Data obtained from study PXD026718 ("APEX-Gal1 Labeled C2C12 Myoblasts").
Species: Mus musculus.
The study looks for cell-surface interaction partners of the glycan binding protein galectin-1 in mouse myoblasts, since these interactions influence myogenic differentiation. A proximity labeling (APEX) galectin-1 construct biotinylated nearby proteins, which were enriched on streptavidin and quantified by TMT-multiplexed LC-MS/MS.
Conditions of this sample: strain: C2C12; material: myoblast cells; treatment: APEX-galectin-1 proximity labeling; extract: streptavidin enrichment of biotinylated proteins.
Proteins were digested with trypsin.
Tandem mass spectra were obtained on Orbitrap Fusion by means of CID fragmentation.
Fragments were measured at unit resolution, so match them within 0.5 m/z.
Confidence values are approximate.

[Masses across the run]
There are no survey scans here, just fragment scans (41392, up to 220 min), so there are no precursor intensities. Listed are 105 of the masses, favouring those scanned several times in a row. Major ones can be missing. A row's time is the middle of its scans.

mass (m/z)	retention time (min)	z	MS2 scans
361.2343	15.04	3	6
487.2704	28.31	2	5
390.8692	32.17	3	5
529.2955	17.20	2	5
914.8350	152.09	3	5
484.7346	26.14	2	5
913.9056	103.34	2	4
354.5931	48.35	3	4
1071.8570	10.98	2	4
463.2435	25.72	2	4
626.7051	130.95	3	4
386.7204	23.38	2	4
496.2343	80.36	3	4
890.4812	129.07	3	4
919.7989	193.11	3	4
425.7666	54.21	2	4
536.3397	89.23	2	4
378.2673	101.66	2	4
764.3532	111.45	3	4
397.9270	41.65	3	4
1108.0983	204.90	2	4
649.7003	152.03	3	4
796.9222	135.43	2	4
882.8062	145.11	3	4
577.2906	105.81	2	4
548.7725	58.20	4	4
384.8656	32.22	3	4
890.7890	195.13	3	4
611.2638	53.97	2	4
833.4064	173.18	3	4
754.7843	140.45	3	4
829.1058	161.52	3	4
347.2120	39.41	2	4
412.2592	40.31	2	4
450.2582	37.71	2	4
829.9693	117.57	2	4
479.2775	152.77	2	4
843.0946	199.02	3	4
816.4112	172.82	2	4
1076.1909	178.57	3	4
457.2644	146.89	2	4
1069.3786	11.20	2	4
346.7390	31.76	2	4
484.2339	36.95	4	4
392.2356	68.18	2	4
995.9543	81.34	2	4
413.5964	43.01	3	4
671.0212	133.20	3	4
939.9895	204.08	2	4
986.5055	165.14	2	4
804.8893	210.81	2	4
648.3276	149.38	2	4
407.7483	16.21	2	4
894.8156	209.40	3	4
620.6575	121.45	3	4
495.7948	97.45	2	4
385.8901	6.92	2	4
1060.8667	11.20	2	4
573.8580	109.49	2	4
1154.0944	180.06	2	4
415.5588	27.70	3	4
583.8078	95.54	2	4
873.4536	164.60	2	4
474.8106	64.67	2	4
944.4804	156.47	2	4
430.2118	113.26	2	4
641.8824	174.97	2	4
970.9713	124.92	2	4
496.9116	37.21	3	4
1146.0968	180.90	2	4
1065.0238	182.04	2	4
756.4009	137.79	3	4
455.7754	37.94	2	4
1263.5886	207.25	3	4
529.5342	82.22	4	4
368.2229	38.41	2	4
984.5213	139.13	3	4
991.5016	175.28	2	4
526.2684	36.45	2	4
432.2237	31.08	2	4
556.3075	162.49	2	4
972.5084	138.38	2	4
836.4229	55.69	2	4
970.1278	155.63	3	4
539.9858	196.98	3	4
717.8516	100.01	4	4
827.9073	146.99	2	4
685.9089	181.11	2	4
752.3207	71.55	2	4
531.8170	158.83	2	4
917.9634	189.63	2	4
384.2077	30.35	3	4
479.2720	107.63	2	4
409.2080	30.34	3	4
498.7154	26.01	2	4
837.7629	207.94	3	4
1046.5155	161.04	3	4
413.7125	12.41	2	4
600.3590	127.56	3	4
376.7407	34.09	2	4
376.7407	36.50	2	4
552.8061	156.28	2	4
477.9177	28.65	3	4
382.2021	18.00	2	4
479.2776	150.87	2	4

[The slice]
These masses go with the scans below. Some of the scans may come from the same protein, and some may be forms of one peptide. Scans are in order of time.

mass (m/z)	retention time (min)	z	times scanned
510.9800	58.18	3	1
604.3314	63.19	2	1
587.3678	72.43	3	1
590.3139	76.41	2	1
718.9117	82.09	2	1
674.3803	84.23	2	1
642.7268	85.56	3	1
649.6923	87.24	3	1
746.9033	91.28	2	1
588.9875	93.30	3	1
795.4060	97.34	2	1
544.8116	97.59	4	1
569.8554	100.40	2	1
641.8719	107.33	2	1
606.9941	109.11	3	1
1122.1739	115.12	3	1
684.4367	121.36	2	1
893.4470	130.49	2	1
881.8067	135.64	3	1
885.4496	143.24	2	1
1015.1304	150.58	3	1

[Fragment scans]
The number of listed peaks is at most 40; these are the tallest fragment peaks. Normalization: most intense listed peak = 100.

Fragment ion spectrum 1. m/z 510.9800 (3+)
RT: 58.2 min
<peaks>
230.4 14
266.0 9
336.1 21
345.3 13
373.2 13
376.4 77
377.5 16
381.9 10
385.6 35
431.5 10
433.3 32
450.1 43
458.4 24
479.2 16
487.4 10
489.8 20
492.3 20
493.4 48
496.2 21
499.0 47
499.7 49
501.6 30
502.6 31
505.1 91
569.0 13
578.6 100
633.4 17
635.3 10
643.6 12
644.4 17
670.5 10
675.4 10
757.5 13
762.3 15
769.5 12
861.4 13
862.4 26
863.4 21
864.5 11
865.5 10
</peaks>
Candidates, best first:
- K(tmt)VNVVEQEK(tmt) (confidence 0.50)
- (tmt)-KVNVVEQEK(tmt) (confidence 0.30)
- none of these (confidence 0.20)
The peaks do not settle the modification site.
Protein: Alpha-enolase (Eno1, P17182), if the peptide is right
Fragment annotation under the best match: 336.1 -> b4^2 | 376.4 -> y1 | 377.5 -> y1 M+1 | 381.9 -> y4^2 | 385.6 -> b5^2 | 431.5 -> y5^2 | 450.1 -> b6^2 | 578.6 -> b8^2 | 633.4 -> y3 | 670.5 -> b4 | 762.3 -> y4 | 769.5 -> b5 | 861.4 -> y5

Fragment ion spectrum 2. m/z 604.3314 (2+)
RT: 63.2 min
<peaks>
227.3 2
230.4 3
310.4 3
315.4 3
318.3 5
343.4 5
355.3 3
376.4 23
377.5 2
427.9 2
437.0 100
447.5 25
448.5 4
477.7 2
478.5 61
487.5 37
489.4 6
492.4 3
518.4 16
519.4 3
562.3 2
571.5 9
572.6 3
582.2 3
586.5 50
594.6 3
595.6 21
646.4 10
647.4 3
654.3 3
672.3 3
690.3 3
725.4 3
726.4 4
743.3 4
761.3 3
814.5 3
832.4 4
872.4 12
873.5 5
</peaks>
Candidates, best first:
- FSTPEQAAK(tmt) (confidence 0.99)
Protein: Heterogeneous nuclear ribonucleoprotein L (Hnrnpl, Q8R081)
Fragment annotation: 376.4 -> y1 | 377.5 -> y1 M+1 | 437.0 -> y6^2 | 447.5 -> y2 | 448.5 -> y2 M+1 | 478.5 -> y7-H2O^2 | 487.5 -> y7^2 | 518.4 -> y3 | 519.4 -> y3 M+1 | 562.3 -> b5 | 595.6 -> precursor-H2O^2 | 646.4 -> y4 | 647.4 -> y4 M+1 | 672.3 -> b6-H2O | 690.3 -> b6 | 743.3 -> b7-H2O | 761.3 -> b7 | 814.5 -> b8-H2O | 832.4 -> b8 | 872.4 -> y6 | 873.5 -> y6 M+1

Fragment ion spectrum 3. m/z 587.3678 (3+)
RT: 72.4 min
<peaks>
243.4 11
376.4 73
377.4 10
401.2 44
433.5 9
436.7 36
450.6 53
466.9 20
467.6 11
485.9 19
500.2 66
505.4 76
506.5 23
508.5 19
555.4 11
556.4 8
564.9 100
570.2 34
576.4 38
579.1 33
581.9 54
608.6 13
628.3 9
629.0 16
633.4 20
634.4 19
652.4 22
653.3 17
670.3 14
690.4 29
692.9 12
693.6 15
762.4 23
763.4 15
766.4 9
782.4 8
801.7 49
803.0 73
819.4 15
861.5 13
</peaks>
Candidates, best first:
- (tmt)-K(tmt)VNVVEQEK(tmt) (confidence 0.99)
Protein: Alpha-enolase (Eno1, P17182)
Fragment annotation: 376.4 -> y1 | 377.4 -> y1 M+1 | 401.2 -> b3^2 | 450.6 -> b4^2 | 500.2 -> b5^2 | 505.4 -> y2 | 506.5 -> y2 M+1 | 555.4 -> b6-H2O^2 | 633.4 -> y3 | 692.9 -> b8^2 | 762.4 -> y4 | 763.4 -> y4 M+1 | 861.5 -> y5

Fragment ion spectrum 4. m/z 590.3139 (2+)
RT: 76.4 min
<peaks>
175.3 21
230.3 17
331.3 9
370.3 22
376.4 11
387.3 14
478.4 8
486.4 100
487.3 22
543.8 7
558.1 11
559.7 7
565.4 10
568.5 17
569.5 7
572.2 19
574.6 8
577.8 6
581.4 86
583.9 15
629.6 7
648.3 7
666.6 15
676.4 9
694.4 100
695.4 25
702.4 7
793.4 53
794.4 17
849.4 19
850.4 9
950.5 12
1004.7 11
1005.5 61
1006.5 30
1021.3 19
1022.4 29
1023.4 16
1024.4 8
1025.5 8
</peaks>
Candidates, best first:
- (tmt)-TFSEVPDR (confidence 0.99)
Protein: Transmembrane protein 119 (Tmem119, Q8R138)
Fragment annotation: 175.3 -> y1 | 331.3 -> b1 | 370.3 -> y3-NH3 | 387.3 -> y3 | 478.4 -> b2 | 486.4 -> y4 | 487.3 -> y4 M+1 | 565.4 -> b3 | 581.4 -> precursor-H2O^2 | 676.4 -> b4-H2O | 694.4 -> b4 | 695.4 -> b4 M+1 | 702.4 -> y6 | 793.4 -> b5 | 794.4 -> b5 M+1 | 849.4 -> y7 | 850.4 -> y7 M+1 | 1005.5 -> b7 | 1006.5 -> b7 M+1

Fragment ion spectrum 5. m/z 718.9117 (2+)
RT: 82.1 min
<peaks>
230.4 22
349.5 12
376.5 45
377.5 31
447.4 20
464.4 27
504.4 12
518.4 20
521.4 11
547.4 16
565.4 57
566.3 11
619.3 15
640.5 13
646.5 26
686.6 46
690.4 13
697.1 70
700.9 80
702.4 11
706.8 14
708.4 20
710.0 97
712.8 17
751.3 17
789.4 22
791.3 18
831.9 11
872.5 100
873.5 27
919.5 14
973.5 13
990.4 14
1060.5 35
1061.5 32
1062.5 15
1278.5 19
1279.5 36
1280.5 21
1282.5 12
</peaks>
Against scan 2, the neutral mass is about 229.16 Da heavier. Shared peaks include scan 2's y1, y2, y3, y4 and y6. Moved by the same mass: scan 2's b5 to 791.3, b6 to 919.5, b7 to 990.4.
Candidates, best first:
- (tmt)-FSTPEQAAK(tmt) (confidence 0.99)
Protein: Heterogeneous nuclear ribonucleoprotein L (Hnrnpl, Q8R081)
Fragment annotation: 349.5 -> a1 | 376.5 -> y1 | 447.4 -> y2 | 464.4 -> b2 | 518.4 -> y3 | 547.4 -> b3-H2O | 565.4 -> b3 | 566.3 -> b3 M+1 | 646.5 -> y4 | 710.0 -> precursor-H2O^2 | 791.3 -> b5 | 872.5 -> y6 | 873.5 -> y6 M+1 | 919.5 -> b6 | 973.5 -> y7 or b7-NH3 | 990.4 -> b7 | 1060.5 -> y8

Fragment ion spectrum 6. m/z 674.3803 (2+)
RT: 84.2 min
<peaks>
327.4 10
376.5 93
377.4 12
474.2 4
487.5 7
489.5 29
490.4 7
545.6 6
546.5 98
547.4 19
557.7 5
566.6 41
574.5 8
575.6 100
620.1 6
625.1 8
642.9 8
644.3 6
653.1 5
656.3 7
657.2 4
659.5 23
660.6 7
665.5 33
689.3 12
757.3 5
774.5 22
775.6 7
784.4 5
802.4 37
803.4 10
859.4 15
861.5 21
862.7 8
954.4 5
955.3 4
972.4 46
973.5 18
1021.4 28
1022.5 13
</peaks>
Candidates, best first:
- VVQC(cam)SDLGLK(tmt) (confidence 0.99)
Protein: Biglycan (Bgn, P28653)
Fragment annotation: 327.4 -> b3 | 376.5 -> y1 | 377.4 -> y1 M+1 | 487.5 -> b4 | 489.5 -> y2 | 490.4 -> y2 M+1 | 546.5 -> y3 | 547.4 -> y3 M+1 | 574.5 -> b5 | 575.6 -> y8^2 | 625.1 -> y9^2 | 659.5 -> y4 | 660.6 -> y4 M+1 | 665.5 -> precursor-H2O^2 | 689.3 -> b6 | 774.5 -> y5 | 775.6 -> y5 M+1 | 784.4 -> b7-H2O | 802.4 -> b7 | 803.4 -> b7 M+1 | 859.4 -> b8 | 861.5 -> y6 | 972.4 -> b9 | 973.5 -> b9 M+1 | 1021.4 -> y7 | 1022.5 -> y7 M+1

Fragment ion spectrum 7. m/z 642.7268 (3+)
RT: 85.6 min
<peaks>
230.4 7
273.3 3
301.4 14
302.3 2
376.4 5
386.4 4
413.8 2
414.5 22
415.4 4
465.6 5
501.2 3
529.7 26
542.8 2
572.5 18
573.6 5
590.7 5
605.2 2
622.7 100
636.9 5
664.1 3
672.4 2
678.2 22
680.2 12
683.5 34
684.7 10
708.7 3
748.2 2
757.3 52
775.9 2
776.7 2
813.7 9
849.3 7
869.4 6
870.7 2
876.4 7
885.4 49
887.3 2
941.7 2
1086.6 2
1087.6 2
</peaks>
Candidates, best first:
- (tmt)-ALPGN(deam)GEGAK(tmt)PVK(tmt) (confidence 0.98)
Protein: Transmembrane protein 119 (Tmem119, Q8R138)
Fragment annotation: 273.3 -> a1 | 301.4 -> b1 | 376.4 -> y1 | 386.4 -> a2 | 414.5 -> b2 | 415.4 -> b2 M+1 | 465.6 -> y4^2 | 501.2 -> y5^2 | 529.7 -> y6^2 | 572.5 -> y3 | 573.6 -> y3 M+1 | 622.7 -> y8^2 | 636.9 -> precursor-H2O^3 | 678.2 -> b10^2 | 680.2 -> y9^2 | 683.5 -> b5 | 708.7 -> y10^2 | 748.2 -> y11-H2O^2 | 757.3 -> y11^2 | 813.7 -> y12^2 | 869.4 -> b7

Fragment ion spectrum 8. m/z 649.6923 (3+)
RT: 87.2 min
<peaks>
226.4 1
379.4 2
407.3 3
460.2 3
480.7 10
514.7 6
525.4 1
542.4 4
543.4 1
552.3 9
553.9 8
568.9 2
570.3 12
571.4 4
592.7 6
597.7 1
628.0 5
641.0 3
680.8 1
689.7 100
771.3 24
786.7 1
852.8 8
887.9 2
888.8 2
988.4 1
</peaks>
Candidates, best first:
- ATAYYPSSFPEK(tmt)K(tmt) (confidence 0.99)
Protein: Transmembrane protein 119 (Tmem119, Q8R138)
Fragment annotation: 407.3 -> b4 | 460.2 -> y8^3 | 480.7 -> y4^2 | 514.7 -> y9^3 | 542.4 -> a5 | 552.3 -> b5-H2O | 553.9 -> y5^2 | 568.9 -> y10^3 | 570.3 -> b5 | 571.4 -> b5 M+1 | 592.7 -> y11^3 | 641.0 -> y7^2 | 689.7 -> y8^2 | 771.3 -> y9^2 | 852.8 -> y10^2 | 887.9 -> y11^2

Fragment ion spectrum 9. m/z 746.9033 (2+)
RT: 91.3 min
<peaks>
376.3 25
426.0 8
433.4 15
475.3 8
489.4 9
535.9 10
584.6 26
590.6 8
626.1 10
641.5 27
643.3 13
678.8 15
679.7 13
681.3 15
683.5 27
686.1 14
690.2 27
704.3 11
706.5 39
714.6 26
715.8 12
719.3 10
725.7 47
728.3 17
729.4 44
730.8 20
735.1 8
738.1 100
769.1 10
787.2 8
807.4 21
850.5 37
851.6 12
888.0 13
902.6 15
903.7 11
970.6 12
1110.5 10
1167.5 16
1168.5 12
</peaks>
Candidates, best first:
- NPNGPYPYTLK(tmt) (confidence 0.99)
Protein: Heterogeneous nuclear ribonucleoprotein L (Hnrnpl, Q8R081)
Fragment annotation: 376.3 -> y1 | 426.0 -> y5^2 | 489.4 -> y2 | 584.6 -> y8^2 | 590.6 -> y3 | 641.5 -> y9^2 | 643.3 -> b6 | 690.2 -> y10^2 | 738.1 -> precursor-H2O^2 | 850.5 -> y5 | 851.6 -> y5 M+1 | 1110.5 -> y7 | 1167.5 -> y8 | 1168.5 -> y8 M+1

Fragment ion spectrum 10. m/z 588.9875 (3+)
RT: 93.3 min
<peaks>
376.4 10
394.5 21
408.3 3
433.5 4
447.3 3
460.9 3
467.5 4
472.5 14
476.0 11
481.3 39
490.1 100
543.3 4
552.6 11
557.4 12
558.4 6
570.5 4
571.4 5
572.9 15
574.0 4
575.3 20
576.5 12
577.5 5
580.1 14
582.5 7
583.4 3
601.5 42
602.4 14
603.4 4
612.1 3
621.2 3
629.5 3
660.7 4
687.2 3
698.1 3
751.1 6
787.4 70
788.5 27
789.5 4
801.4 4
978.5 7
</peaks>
Candidates, best first:
- YTDQLK(tmt)PFGDVPR (confidence 0.99)
Protein: Glypican-6 (Gpc6, Q9R087)
Fragment annotation: 394.5 -> y7^2 | 490.1 -> b6^2 | 543.3 -> y5 | 572.9 -> y8^2 | 612.1 -> b8^2 | 621.2 -> b5 | 629.5 -> y9^2 | 698.1 -> b10^2 | 751.1 -> y11^2 | 787.4 -> y7 | 788.5 -> y7 M+1 | 801.4 -> y12^2 | 978.5 -> b6

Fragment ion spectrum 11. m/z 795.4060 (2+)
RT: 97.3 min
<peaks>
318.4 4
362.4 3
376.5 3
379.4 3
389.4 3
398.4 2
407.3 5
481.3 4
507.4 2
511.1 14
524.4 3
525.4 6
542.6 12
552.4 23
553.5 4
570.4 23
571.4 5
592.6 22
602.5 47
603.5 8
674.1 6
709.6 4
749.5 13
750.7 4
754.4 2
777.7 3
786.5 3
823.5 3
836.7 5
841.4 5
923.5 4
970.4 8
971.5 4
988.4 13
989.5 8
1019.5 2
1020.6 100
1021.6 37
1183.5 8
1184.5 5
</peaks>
Against scan 8, this peptide measures about 357.26 Da lighter. The peaks in common include scan 8's b4 and b5. Shifted by that mass, divided by the ion's charge: scan 8's y8^2 to 511.1 (y7^2 here), y9^2 to 592.6 (y8^2 here), y10^2 to 674.1 (y9^2 here), y11^2 to 709.6 (y10^2 here).
Candidates, best first:
- ATAYYPSSFPEK(tmt) (confidence 0.99)
Protein: Transmembrane protein 119 (Tmem119, Q8R138)
Fragment annotation: 376.5 -> y1 | 379.4 -> a4 | 389.4 -> b4-H2O | 407.3 -> b4 | 511.1 -> y7^2 | 552.4 -> b5-H2O | 553.5 -> b5-H2O M+1 | 570.4 -> b5 | 571.4 -> b5 M+1 | 592.6 -> y8^2 | 602.5 -> y3 | 603.5 -> y3 M+1 | 674.1 -> y9^2 | 709.6 -> y10^2 | 749.5 -> y4 | 750.7 -> y4 M+1 | 754.4 -> b7 | 786.5 -> precursor-H2O^2 | 823.5 -> b8-H2O | 836.7 -> y5 | 841.4 -> b8 | 923.5 -> y6 | 970.4 -> b9-H2O | 971.5 -> b9-H2O M+1 | 988.4 -> b9 | 989.5 -> b9 M+1 | 1020.6 -> y7 | 1021.6 -> y7 M+1 | 1183.5 -> y8 | 1184.5 -> y8 M+1

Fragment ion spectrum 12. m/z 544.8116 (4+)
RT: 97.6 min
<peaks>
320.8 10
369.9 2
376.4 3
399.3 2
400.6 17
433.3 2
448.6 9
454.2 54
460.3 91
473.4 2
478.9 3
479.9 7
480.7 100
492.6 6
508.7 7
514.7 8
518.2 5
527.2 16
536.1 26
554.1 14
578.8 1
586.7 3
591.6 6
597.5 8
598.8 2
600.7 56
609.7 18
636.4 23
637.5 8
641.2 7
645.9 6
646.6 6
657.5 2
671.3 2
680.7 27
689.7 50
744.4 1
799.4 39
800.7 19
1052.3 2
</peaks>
Relative to scan 8, the neutral mass is about 229.16 Da heavier. Shared peaks include scan 8's y4^2, y5^2, y7^2, y8^2 and y8^3. Shifted by that mass: scan 8's b4 to 636.4, b5 to 799.4.
Candidates, best first:
- (tmt)-ATAYYPSSFPEK(tmt)K(tmt) (confidence 0.99)
Protein: Transmembrane protein 119 (Tmem119, Q8R138)
Fragment annotation: 376.4 -> y1 | 448.6 -> b6^2 | 460.3 -> y8^3 | 473.4 -> b3 | 480.7 -> y4^2 | 527.2 -> b8-H2O^2 or b8-NH3^2 | 536.1 -> b8^2 | 554.1 -> y5^2 | 597.5 -> y6^2 | 609.7 -> b9^2 | 636.4 -> b4 | 637.5 -> b4 M+1 | 641.2 -> y7^2 | 680.7 -> y8-H2O^2 or y8-NH3^2 | 689.7 -> y8^2 | 799.4 -> b5

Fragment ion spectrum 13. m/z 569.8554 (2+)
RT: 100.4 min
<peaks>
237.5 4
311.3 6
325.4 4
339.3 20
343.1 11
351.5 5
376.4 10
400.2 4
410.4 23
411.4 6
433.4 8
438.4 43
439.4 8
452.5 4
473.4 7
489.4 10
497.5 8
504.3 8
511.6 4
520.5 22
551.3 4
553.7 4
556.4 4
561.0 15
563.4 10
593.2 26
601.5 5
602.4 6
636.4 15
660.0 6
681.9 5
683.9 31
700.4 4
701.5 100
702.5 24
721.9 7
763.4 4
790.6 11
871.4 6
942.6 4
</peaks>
Candidates, best first:
- VPAGLPDLK(tmt) (confidence 0.99)
Protein: Biglycan (Bgn, P28653)
Fragment annotation: 325.4 -> b4 | 351.5 -> y4^2 | 376.4 -> y1 | 438.4 -> b5 | 439.4 -> b5 M+1 | 489.4 -> y2 | 520.5 -> y8^2 | 561.0 -> precursor-H2O^2 | 701.5 -> y4 | 702.5 -> y4 M+1 | 763.4 -> b8 | 942.6 -> y7

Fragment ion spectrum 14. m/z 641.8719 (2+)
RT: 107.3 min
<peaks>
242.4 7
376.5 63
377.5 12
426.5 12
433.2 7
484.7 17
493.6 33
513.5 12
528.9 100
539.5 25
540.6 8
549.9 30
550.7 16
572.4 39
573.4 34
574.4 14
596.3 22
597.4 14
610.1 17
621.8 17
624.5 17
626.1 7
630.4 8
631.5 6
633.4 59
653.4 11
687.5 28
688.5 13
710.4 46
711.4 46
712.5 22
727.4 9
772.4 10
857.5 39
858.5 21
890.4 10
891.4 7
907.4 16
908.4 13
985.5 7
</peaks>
Candidates, best first:
- LAIQFGNYK(tmt) (confidence 0.99)
Protein: Biglycan (Bgn, P28653)
Fragment annotation: 376.5 -> y1 | 377.5 -> y1 M+1 | 426.5 -> b4 | 493.6 -> y6^2 | 539.5 -> y2 | 540.6 -> y2 M+1 | 549.9 -> y7^2 | 630.4 -> b6 | 653.4 -> y3 | 710.4 -> y4 | 727.4 -> b7-NH3 | 857.5 -> y5 | 858.5 -> y5 M+1 | 890.4 -> b8-NH3 | 891.4 -> b8-NH3 M+1 | 907.4 -> b8 | 985.5 -> y6

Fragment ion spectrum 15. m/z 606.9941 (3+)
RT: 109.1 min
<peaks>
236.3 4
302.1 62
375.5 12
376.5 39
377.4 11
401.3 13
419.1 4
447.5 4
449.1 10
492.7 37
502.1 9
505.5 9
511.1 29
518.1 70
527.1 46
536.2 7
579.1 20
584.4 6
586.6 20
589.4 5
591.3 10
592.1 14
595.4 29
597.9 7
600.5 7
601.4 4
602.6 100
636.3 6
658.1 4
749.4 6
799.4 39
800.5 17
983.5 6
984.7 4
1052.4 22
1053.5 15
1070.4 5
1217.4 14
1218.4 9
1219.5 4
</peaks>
Compared with scan 11, this peptide measures about 229.16 Da heavier. Recurring here: that scan's y1, y3, y4 and y7^2. Moved by the same mass: scan 11's b4 to 636.3, b5 to 799.4, b7 to 983.5, b8 to 1070.4.
Candidates, best first:
- (tmt)-ATAYYPSSFPEK(tmt) (confidence 0.99)
Protein: Transmembrane protein 119 (Tmem119, Q8R138)
Fragment annotation: 302.1 -> y3^2 | 375.5 -> y4^2 | 376.5 -> y1 | 377.4 -> y1 M+1 | 419.1 -> y5^2 | 449.1 -> b6^2 | 492.7 -> b7^2 | 502.1 -> y7-H2O^2 | 505.5 -> y2 | 511.1 -> y7^2 | 527.1 -> b8-H2O^2 | 536.2 -> b8^2 | 584.4 -> y3-H2O | 600.5 -> b9-H2O^2 | 602.6 -> y3 | 636.3 -> b4 | 658.1 -> b10^2 | 749.4 -> y4 | 799.4 -> b5 | 800.5 -> b5 M+1 | 983.5 -> b7 | 1070.4 -> b8

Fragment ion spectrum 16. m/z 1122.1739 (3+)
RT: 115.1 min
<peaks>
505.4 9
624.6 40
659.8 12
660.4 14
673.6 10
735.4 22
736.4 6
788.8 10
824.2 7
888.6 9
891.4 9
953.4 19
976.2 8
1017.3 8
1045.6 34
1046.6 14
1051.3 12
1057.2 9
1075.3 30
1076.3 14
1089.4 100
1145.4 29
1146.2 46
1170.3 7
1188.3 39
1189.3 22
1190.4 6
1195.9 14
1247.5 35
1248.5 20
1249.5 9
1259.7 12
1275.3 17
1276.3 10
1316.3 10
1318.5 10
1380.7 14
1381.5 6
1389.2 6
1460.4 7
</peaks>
Candidates, best first:
- GGSEEEEEEVLSGQEEAQEAPVC(cam)GVTEEK(tmt) (confidence 0.99)
Protein: Transmembrane protein 119 (Tmem119, Q8R138)
Fragment annotation: 505.4 -> y2 | 624.6 -> y9^2 | 659.8 -> y10^2 | 735.4 -> y4 | 736.4 -> y4 M+1 | 824.2 -> y13^2 | 888.6 -> y14^2 | 891.4 -> y6 | 953.4 -> y15^2 | 976.2 -> b9 | 1017.3 -> y16^2 | 1045.6 -> y17^2 | 1051.3 -> y7 | 1057.2 -> b10-H2O | 1075.3 -> b10 | 1076.3 -> b10 M+1 | 1089.4 -> y18^2 | 1145.4 -> y19^2 | 1170.3 -> b11-H2O | 1188.3 -> b11 | 1189.3 -> b11 M+1 | 1247.5 -> y9 | 1248.5 -> y9 M+1 | 1259.7 -> y21^2 | 1275.3 -> b12 | 1276.3 -> b12 M+1 | 1318.5 -> y10 | 1460.4 -> b14

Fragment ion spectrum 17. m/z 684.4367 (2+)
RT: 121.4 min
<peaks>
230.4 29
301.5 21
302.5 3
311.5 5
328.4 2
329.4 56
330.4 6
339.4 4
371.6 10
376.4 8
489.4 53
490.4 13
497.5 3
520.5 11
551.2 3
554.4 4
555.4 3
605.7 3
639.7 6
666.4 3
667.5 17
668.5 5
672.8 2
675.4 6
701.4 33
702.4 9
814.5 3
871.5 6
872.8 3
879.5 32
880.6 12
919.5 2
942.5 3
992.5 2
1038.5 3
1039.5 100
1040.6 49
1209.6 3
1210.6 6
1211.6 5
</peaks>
Relative to scan 13, this peptide measures about 229.16 Da heavier. The peaks in common include that scan's y1, y2, y4, y7 and y8^2. Shifted by that mass: scan 13's b4 to 554.4, b5 to 667.5, b8 to 992.5.
Candidates, best first:
- (tmt)-VPAGLPDLK(tmt) (confidence 0.99)
Protein: Biglycan (Bgn, P28653)
Fragment annotation: 329.4 -> b1 | 376.4 -> y1 | 489.4 -> y2 | 490.4 -> y2 M+1 | 497.5 -> b3 | 520.5 -> y8^2 | 554.4 -> b4 | 667.5 -> b5 | 668.5 -> b5 M+1 | 675.4 -> precursor-H2O^2 | 701.4 -> y4 | 702.4 -> y4 M+1 | 814.5 -> y5 | 871.5 -> y6 | 879.5 -> b7 | 880.6 -> b7 M+1 | 942.5 -> y7 | 992.5 -> b8 | 1039.5 -> y8 | 1040.6 -> y8 M+1

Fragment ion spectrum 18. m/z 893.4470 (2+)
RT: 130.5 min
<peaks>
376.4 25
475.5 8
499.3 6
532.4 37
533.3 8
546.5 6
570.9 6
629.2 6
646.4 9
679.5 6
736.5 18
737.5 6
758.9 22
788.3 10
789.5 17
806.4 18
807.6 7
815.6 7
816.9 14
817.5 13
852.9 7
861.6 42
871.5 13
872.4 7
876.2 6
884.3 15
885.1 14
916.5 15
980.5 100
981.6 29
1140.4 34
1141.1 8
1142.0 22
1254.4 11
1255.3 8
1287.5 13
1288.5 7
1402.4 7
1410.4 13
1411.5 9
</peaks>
Candidates, best first:
- VGINDFC(cam)PM(ox)GFGVK(tmt) (confidence 0.95)
Protein: Biglycan (Bgn, P28653)
Fragment annotation: 376.4 -> y1 | 475.5 -> y2 | 499.3 -> b5 | 532.4 -> y3 | 533.3 -> y3 M+1 | 570.9 -> y8^2 | 629.2 -> b6-NH3 | 646.4 -> b6 | 679.5 -> y4 | 736.5 -> y5 | 737.5 -> y5 M+1 | 758.9 -> y11^2 | 788.3 -> b7-H2O | 789.5 -> b7-NH3 | 806.4 -> b7 | 815.6 -> y12^2 | 884.3 -> precursor-H2O^2 | 980.5 -> y7 | 981.6 -> y7 M+1 | 1140.4 -> y8 | 1254.4 -> b11 | 1255.3 -> b11 M+1 | 1287.5 -> y9 | 1288.5 -> y9 M+1 | 1410.4 -> b13 | 1411.5 -> b13 M+1

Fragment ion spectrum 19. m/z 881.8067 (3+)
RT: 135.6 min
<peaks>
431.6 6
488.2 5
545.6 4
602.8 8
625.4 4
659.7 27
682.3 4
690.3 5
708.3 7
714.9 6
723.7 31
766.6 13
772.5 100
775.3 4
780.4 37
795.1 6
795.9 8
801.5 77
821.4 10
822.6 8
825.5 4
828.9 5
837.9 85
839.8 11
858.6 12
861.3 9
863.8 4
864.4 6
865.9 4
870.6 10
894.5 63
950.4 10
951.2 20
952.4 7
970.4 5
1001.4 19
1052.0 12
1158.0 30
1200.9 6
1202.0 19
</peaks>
Candidates, best first:
- EISPDTTLLDLQNNDISELRK(tmt) (confidence 0.99)
Protein: Biglycan (Bgn, P28653)
Fragment annotation: 431.6 -> y5^2 | 545.6 -> y7^2 | 625.4 -> b6-H2O | 659.7 -> y9^2 | 723.7 -> y10^2 | 772.5 -> y18^3 | 780.4 -> y11^2 | 801.5 -> y19^3 | 837.9 -> y12^2 | 861.3 -> y5 | 950.4 -> y14^2 | 970.4 -> b9 | 1001.4 -> y15^2 | 1052.0 -> y16^2 | 1158.0 -> y18^2

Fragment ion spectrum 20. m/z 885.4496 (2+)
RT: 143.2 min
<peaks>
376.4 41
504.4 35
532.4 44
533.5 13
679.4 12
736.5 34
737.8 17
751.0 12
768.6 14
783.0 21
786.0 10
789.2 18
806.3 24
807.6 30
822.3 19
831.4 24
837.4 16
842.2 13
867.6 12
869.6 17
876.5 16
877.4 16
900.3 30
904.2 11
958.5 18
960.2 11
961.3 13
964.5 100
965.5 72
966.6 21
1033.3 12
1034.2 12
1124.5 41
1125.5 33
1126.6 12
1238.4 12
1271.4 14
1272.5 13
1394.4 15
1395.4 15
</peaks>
Against scan 18, the neutral mass is about 15.99 Da lighter. Recurring here: scan 18's b7, y1, y3, y4 and y5. Moved by the same mass: that scan's b11 to 1238.4, b13 to 1394.4, y7 to 964.5, y8 to 1124.5, y9 to 1271.4.
Candidates, best first:
- VGINDFC(cam)PMGFGVK(tmt) (confidence 0.99)
Protein: Biglycan (Bgn, P28653)
Fragment annotation: 376.4 -> y1 | 532.4 -> y3 | 533.5 -> y3 M+1 | 679.4 -> y4 | 736.5 -> y5 | 751.0 -> y11^2 | 789.2 -> b7-NH3 | 806.3 -> b7 | 807.6 -> y12^2 | 867.6 -> y6 | 876.5 -> precursor-H2O^2 | 964.5 -> y7 | 965.5 -> y7 M+1 | 1034.2 -> b9 | 1124.5 -> y8 | 1125.5 -> y8 M+1 | 1238.4 -> b11 | 1271.4 -> y9 | 1272.5 -> y9 M+1 | 1394.4 -> b13 | 1395.4 -> b13 M+1

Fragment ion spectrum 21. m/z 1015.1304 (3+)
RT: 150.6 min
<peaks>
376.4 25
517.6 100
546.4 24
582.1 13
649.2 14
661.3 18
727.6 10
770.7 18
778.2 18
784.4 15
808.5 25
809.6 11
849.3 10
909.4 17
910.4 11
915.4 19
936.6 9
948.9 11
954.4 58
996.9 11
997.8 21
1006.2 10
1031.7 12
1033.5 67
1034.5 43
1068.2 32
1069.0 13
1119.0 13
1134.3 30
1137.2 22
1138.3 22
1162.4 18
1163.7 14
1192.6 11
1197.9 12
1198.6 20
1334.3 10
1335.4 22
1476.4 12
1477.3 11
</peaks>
Candidates, best first:
- NM(ox)NC(cam)IEMGGNPLENSGFEPGAFDGLK(tmt) (confidence 0.95)
Protein: Biglycan (Bgn, P28653)
Fragment annotation: 376.4 -> y1 | 517.6 -> y8^2 | 546.4 -> y3 | 582.1 -> y9^2 | 649.2 -> b5 | 661.3 -> y4 | 727.6 -> y12^2 | 778.2 -> b6 | 784.4 -> y13^2 | 808.5 -> y5 | 809.6 -> y5 M+1 | 849.3 -> y14^2 | 909.4 -> b7 | 910.4 -> b7 M+1 | 936.6 -> y7 | 954.4 -> y16^2 | 996.9 -> b18-H2O^2 | 1006.2 -> b18^2 or b9-NH3 | 1033.5 -> y8 | 1034.5 -> y8 M+1 | 1068.2 -> y19^2 | 1137.2 -> b10 | 1162.4 -> y9 | 1197.9 -> y21^2

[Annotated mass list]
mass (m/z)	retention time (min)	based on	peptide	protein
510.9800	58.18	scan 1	K(tmt)VNVVEQEK(tmt) (only a guess)	Eno1, if the peptide is right
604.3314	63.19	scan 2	FSTPEQAAK(tmt)	Hnrnpl
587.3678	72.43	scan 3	(tmt)-K(tmt)VNVVEQEK(tmt)	Eno1
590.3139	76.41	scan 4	(tmt)-TFSEVPDR	Tmem119
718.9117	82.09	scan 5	(tmt)-FSTPEQAAK(tmt)	Hnrnpl
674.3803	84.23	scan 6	VVQC(cam)SDLGLK(tmt)	Bgn
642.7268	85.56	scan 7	(tmt)-ALPGN(deam)GEGAK(tmt)PVK(tmt)	Tmem119
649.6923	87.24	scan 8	ATAYYPSSFPEK(tmt)K(tmt)	Tmem119
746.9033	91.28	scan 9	NPNGPYPYTLK(tmt)	Hnrnpl
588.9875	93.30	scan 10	YTDQLK(tmt)PFGDVPR	Gpc6
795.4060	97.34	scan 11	ATAYYPSSFPEK(tmt)	Tmem119
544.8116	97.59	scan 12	(tmt)-ATAYYPSSFPEK(tmt)K(tmt)	Tmem119
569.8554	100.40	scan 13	VPAGLPDLK(tmt)	Bgn
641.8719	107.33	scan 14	LAIQFGNYK(tmt)	Bgn
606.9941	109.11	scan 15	(tmt)-ATAYYPSSFPEK(tmt)	Tmem119
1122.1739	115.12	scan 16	GGSEEEEEEVLSGQEEAQEAPVC(cam)GVTEEK(tmt)	Tmem119
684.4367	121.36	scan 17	(tmt)-VPAGLPDLK(tmt)	Bgn
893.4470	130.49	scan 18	VGINDFC(cam)PM(ox)GFGVK(tmt)	Bgn
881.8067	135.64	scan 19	EISPDTTLLDLQNNDISELRK(tmt)	Bgn
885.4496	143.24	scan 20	VGINDFC(cam)PMGFGVK(tmt)	Bgn
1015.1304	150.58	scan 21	NM(ox)NC(cam)IEMGGNPLENSGFEPGAFDGLK(tmt)	Bgn

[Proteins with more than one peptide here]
- Scans 2, 5 and 9: 2 peptides of Heterogeneous nuclear ribonucleoprotein L (Hnrnpl, Q8R081). These scans cover residues 482-490 and 566-576 of its 586 residues.
- Scans 4, 7, 8, 11, 12, 15 and 16: 5 peptides of Transmembrane protein 119 (Tmem119, Q8R138). These scans cover residues 119-131, 144-151 and 184-225 of its 280 residues.
- Scans 6, 13, 14, 17, 18, 19, 20 and 21: 6 peptides of Biglycan (Bgn, P28653). These scans cover residues 74-83, 88-108, 185-210, 293-301, 316-329 and 360-368 of its 369 residues.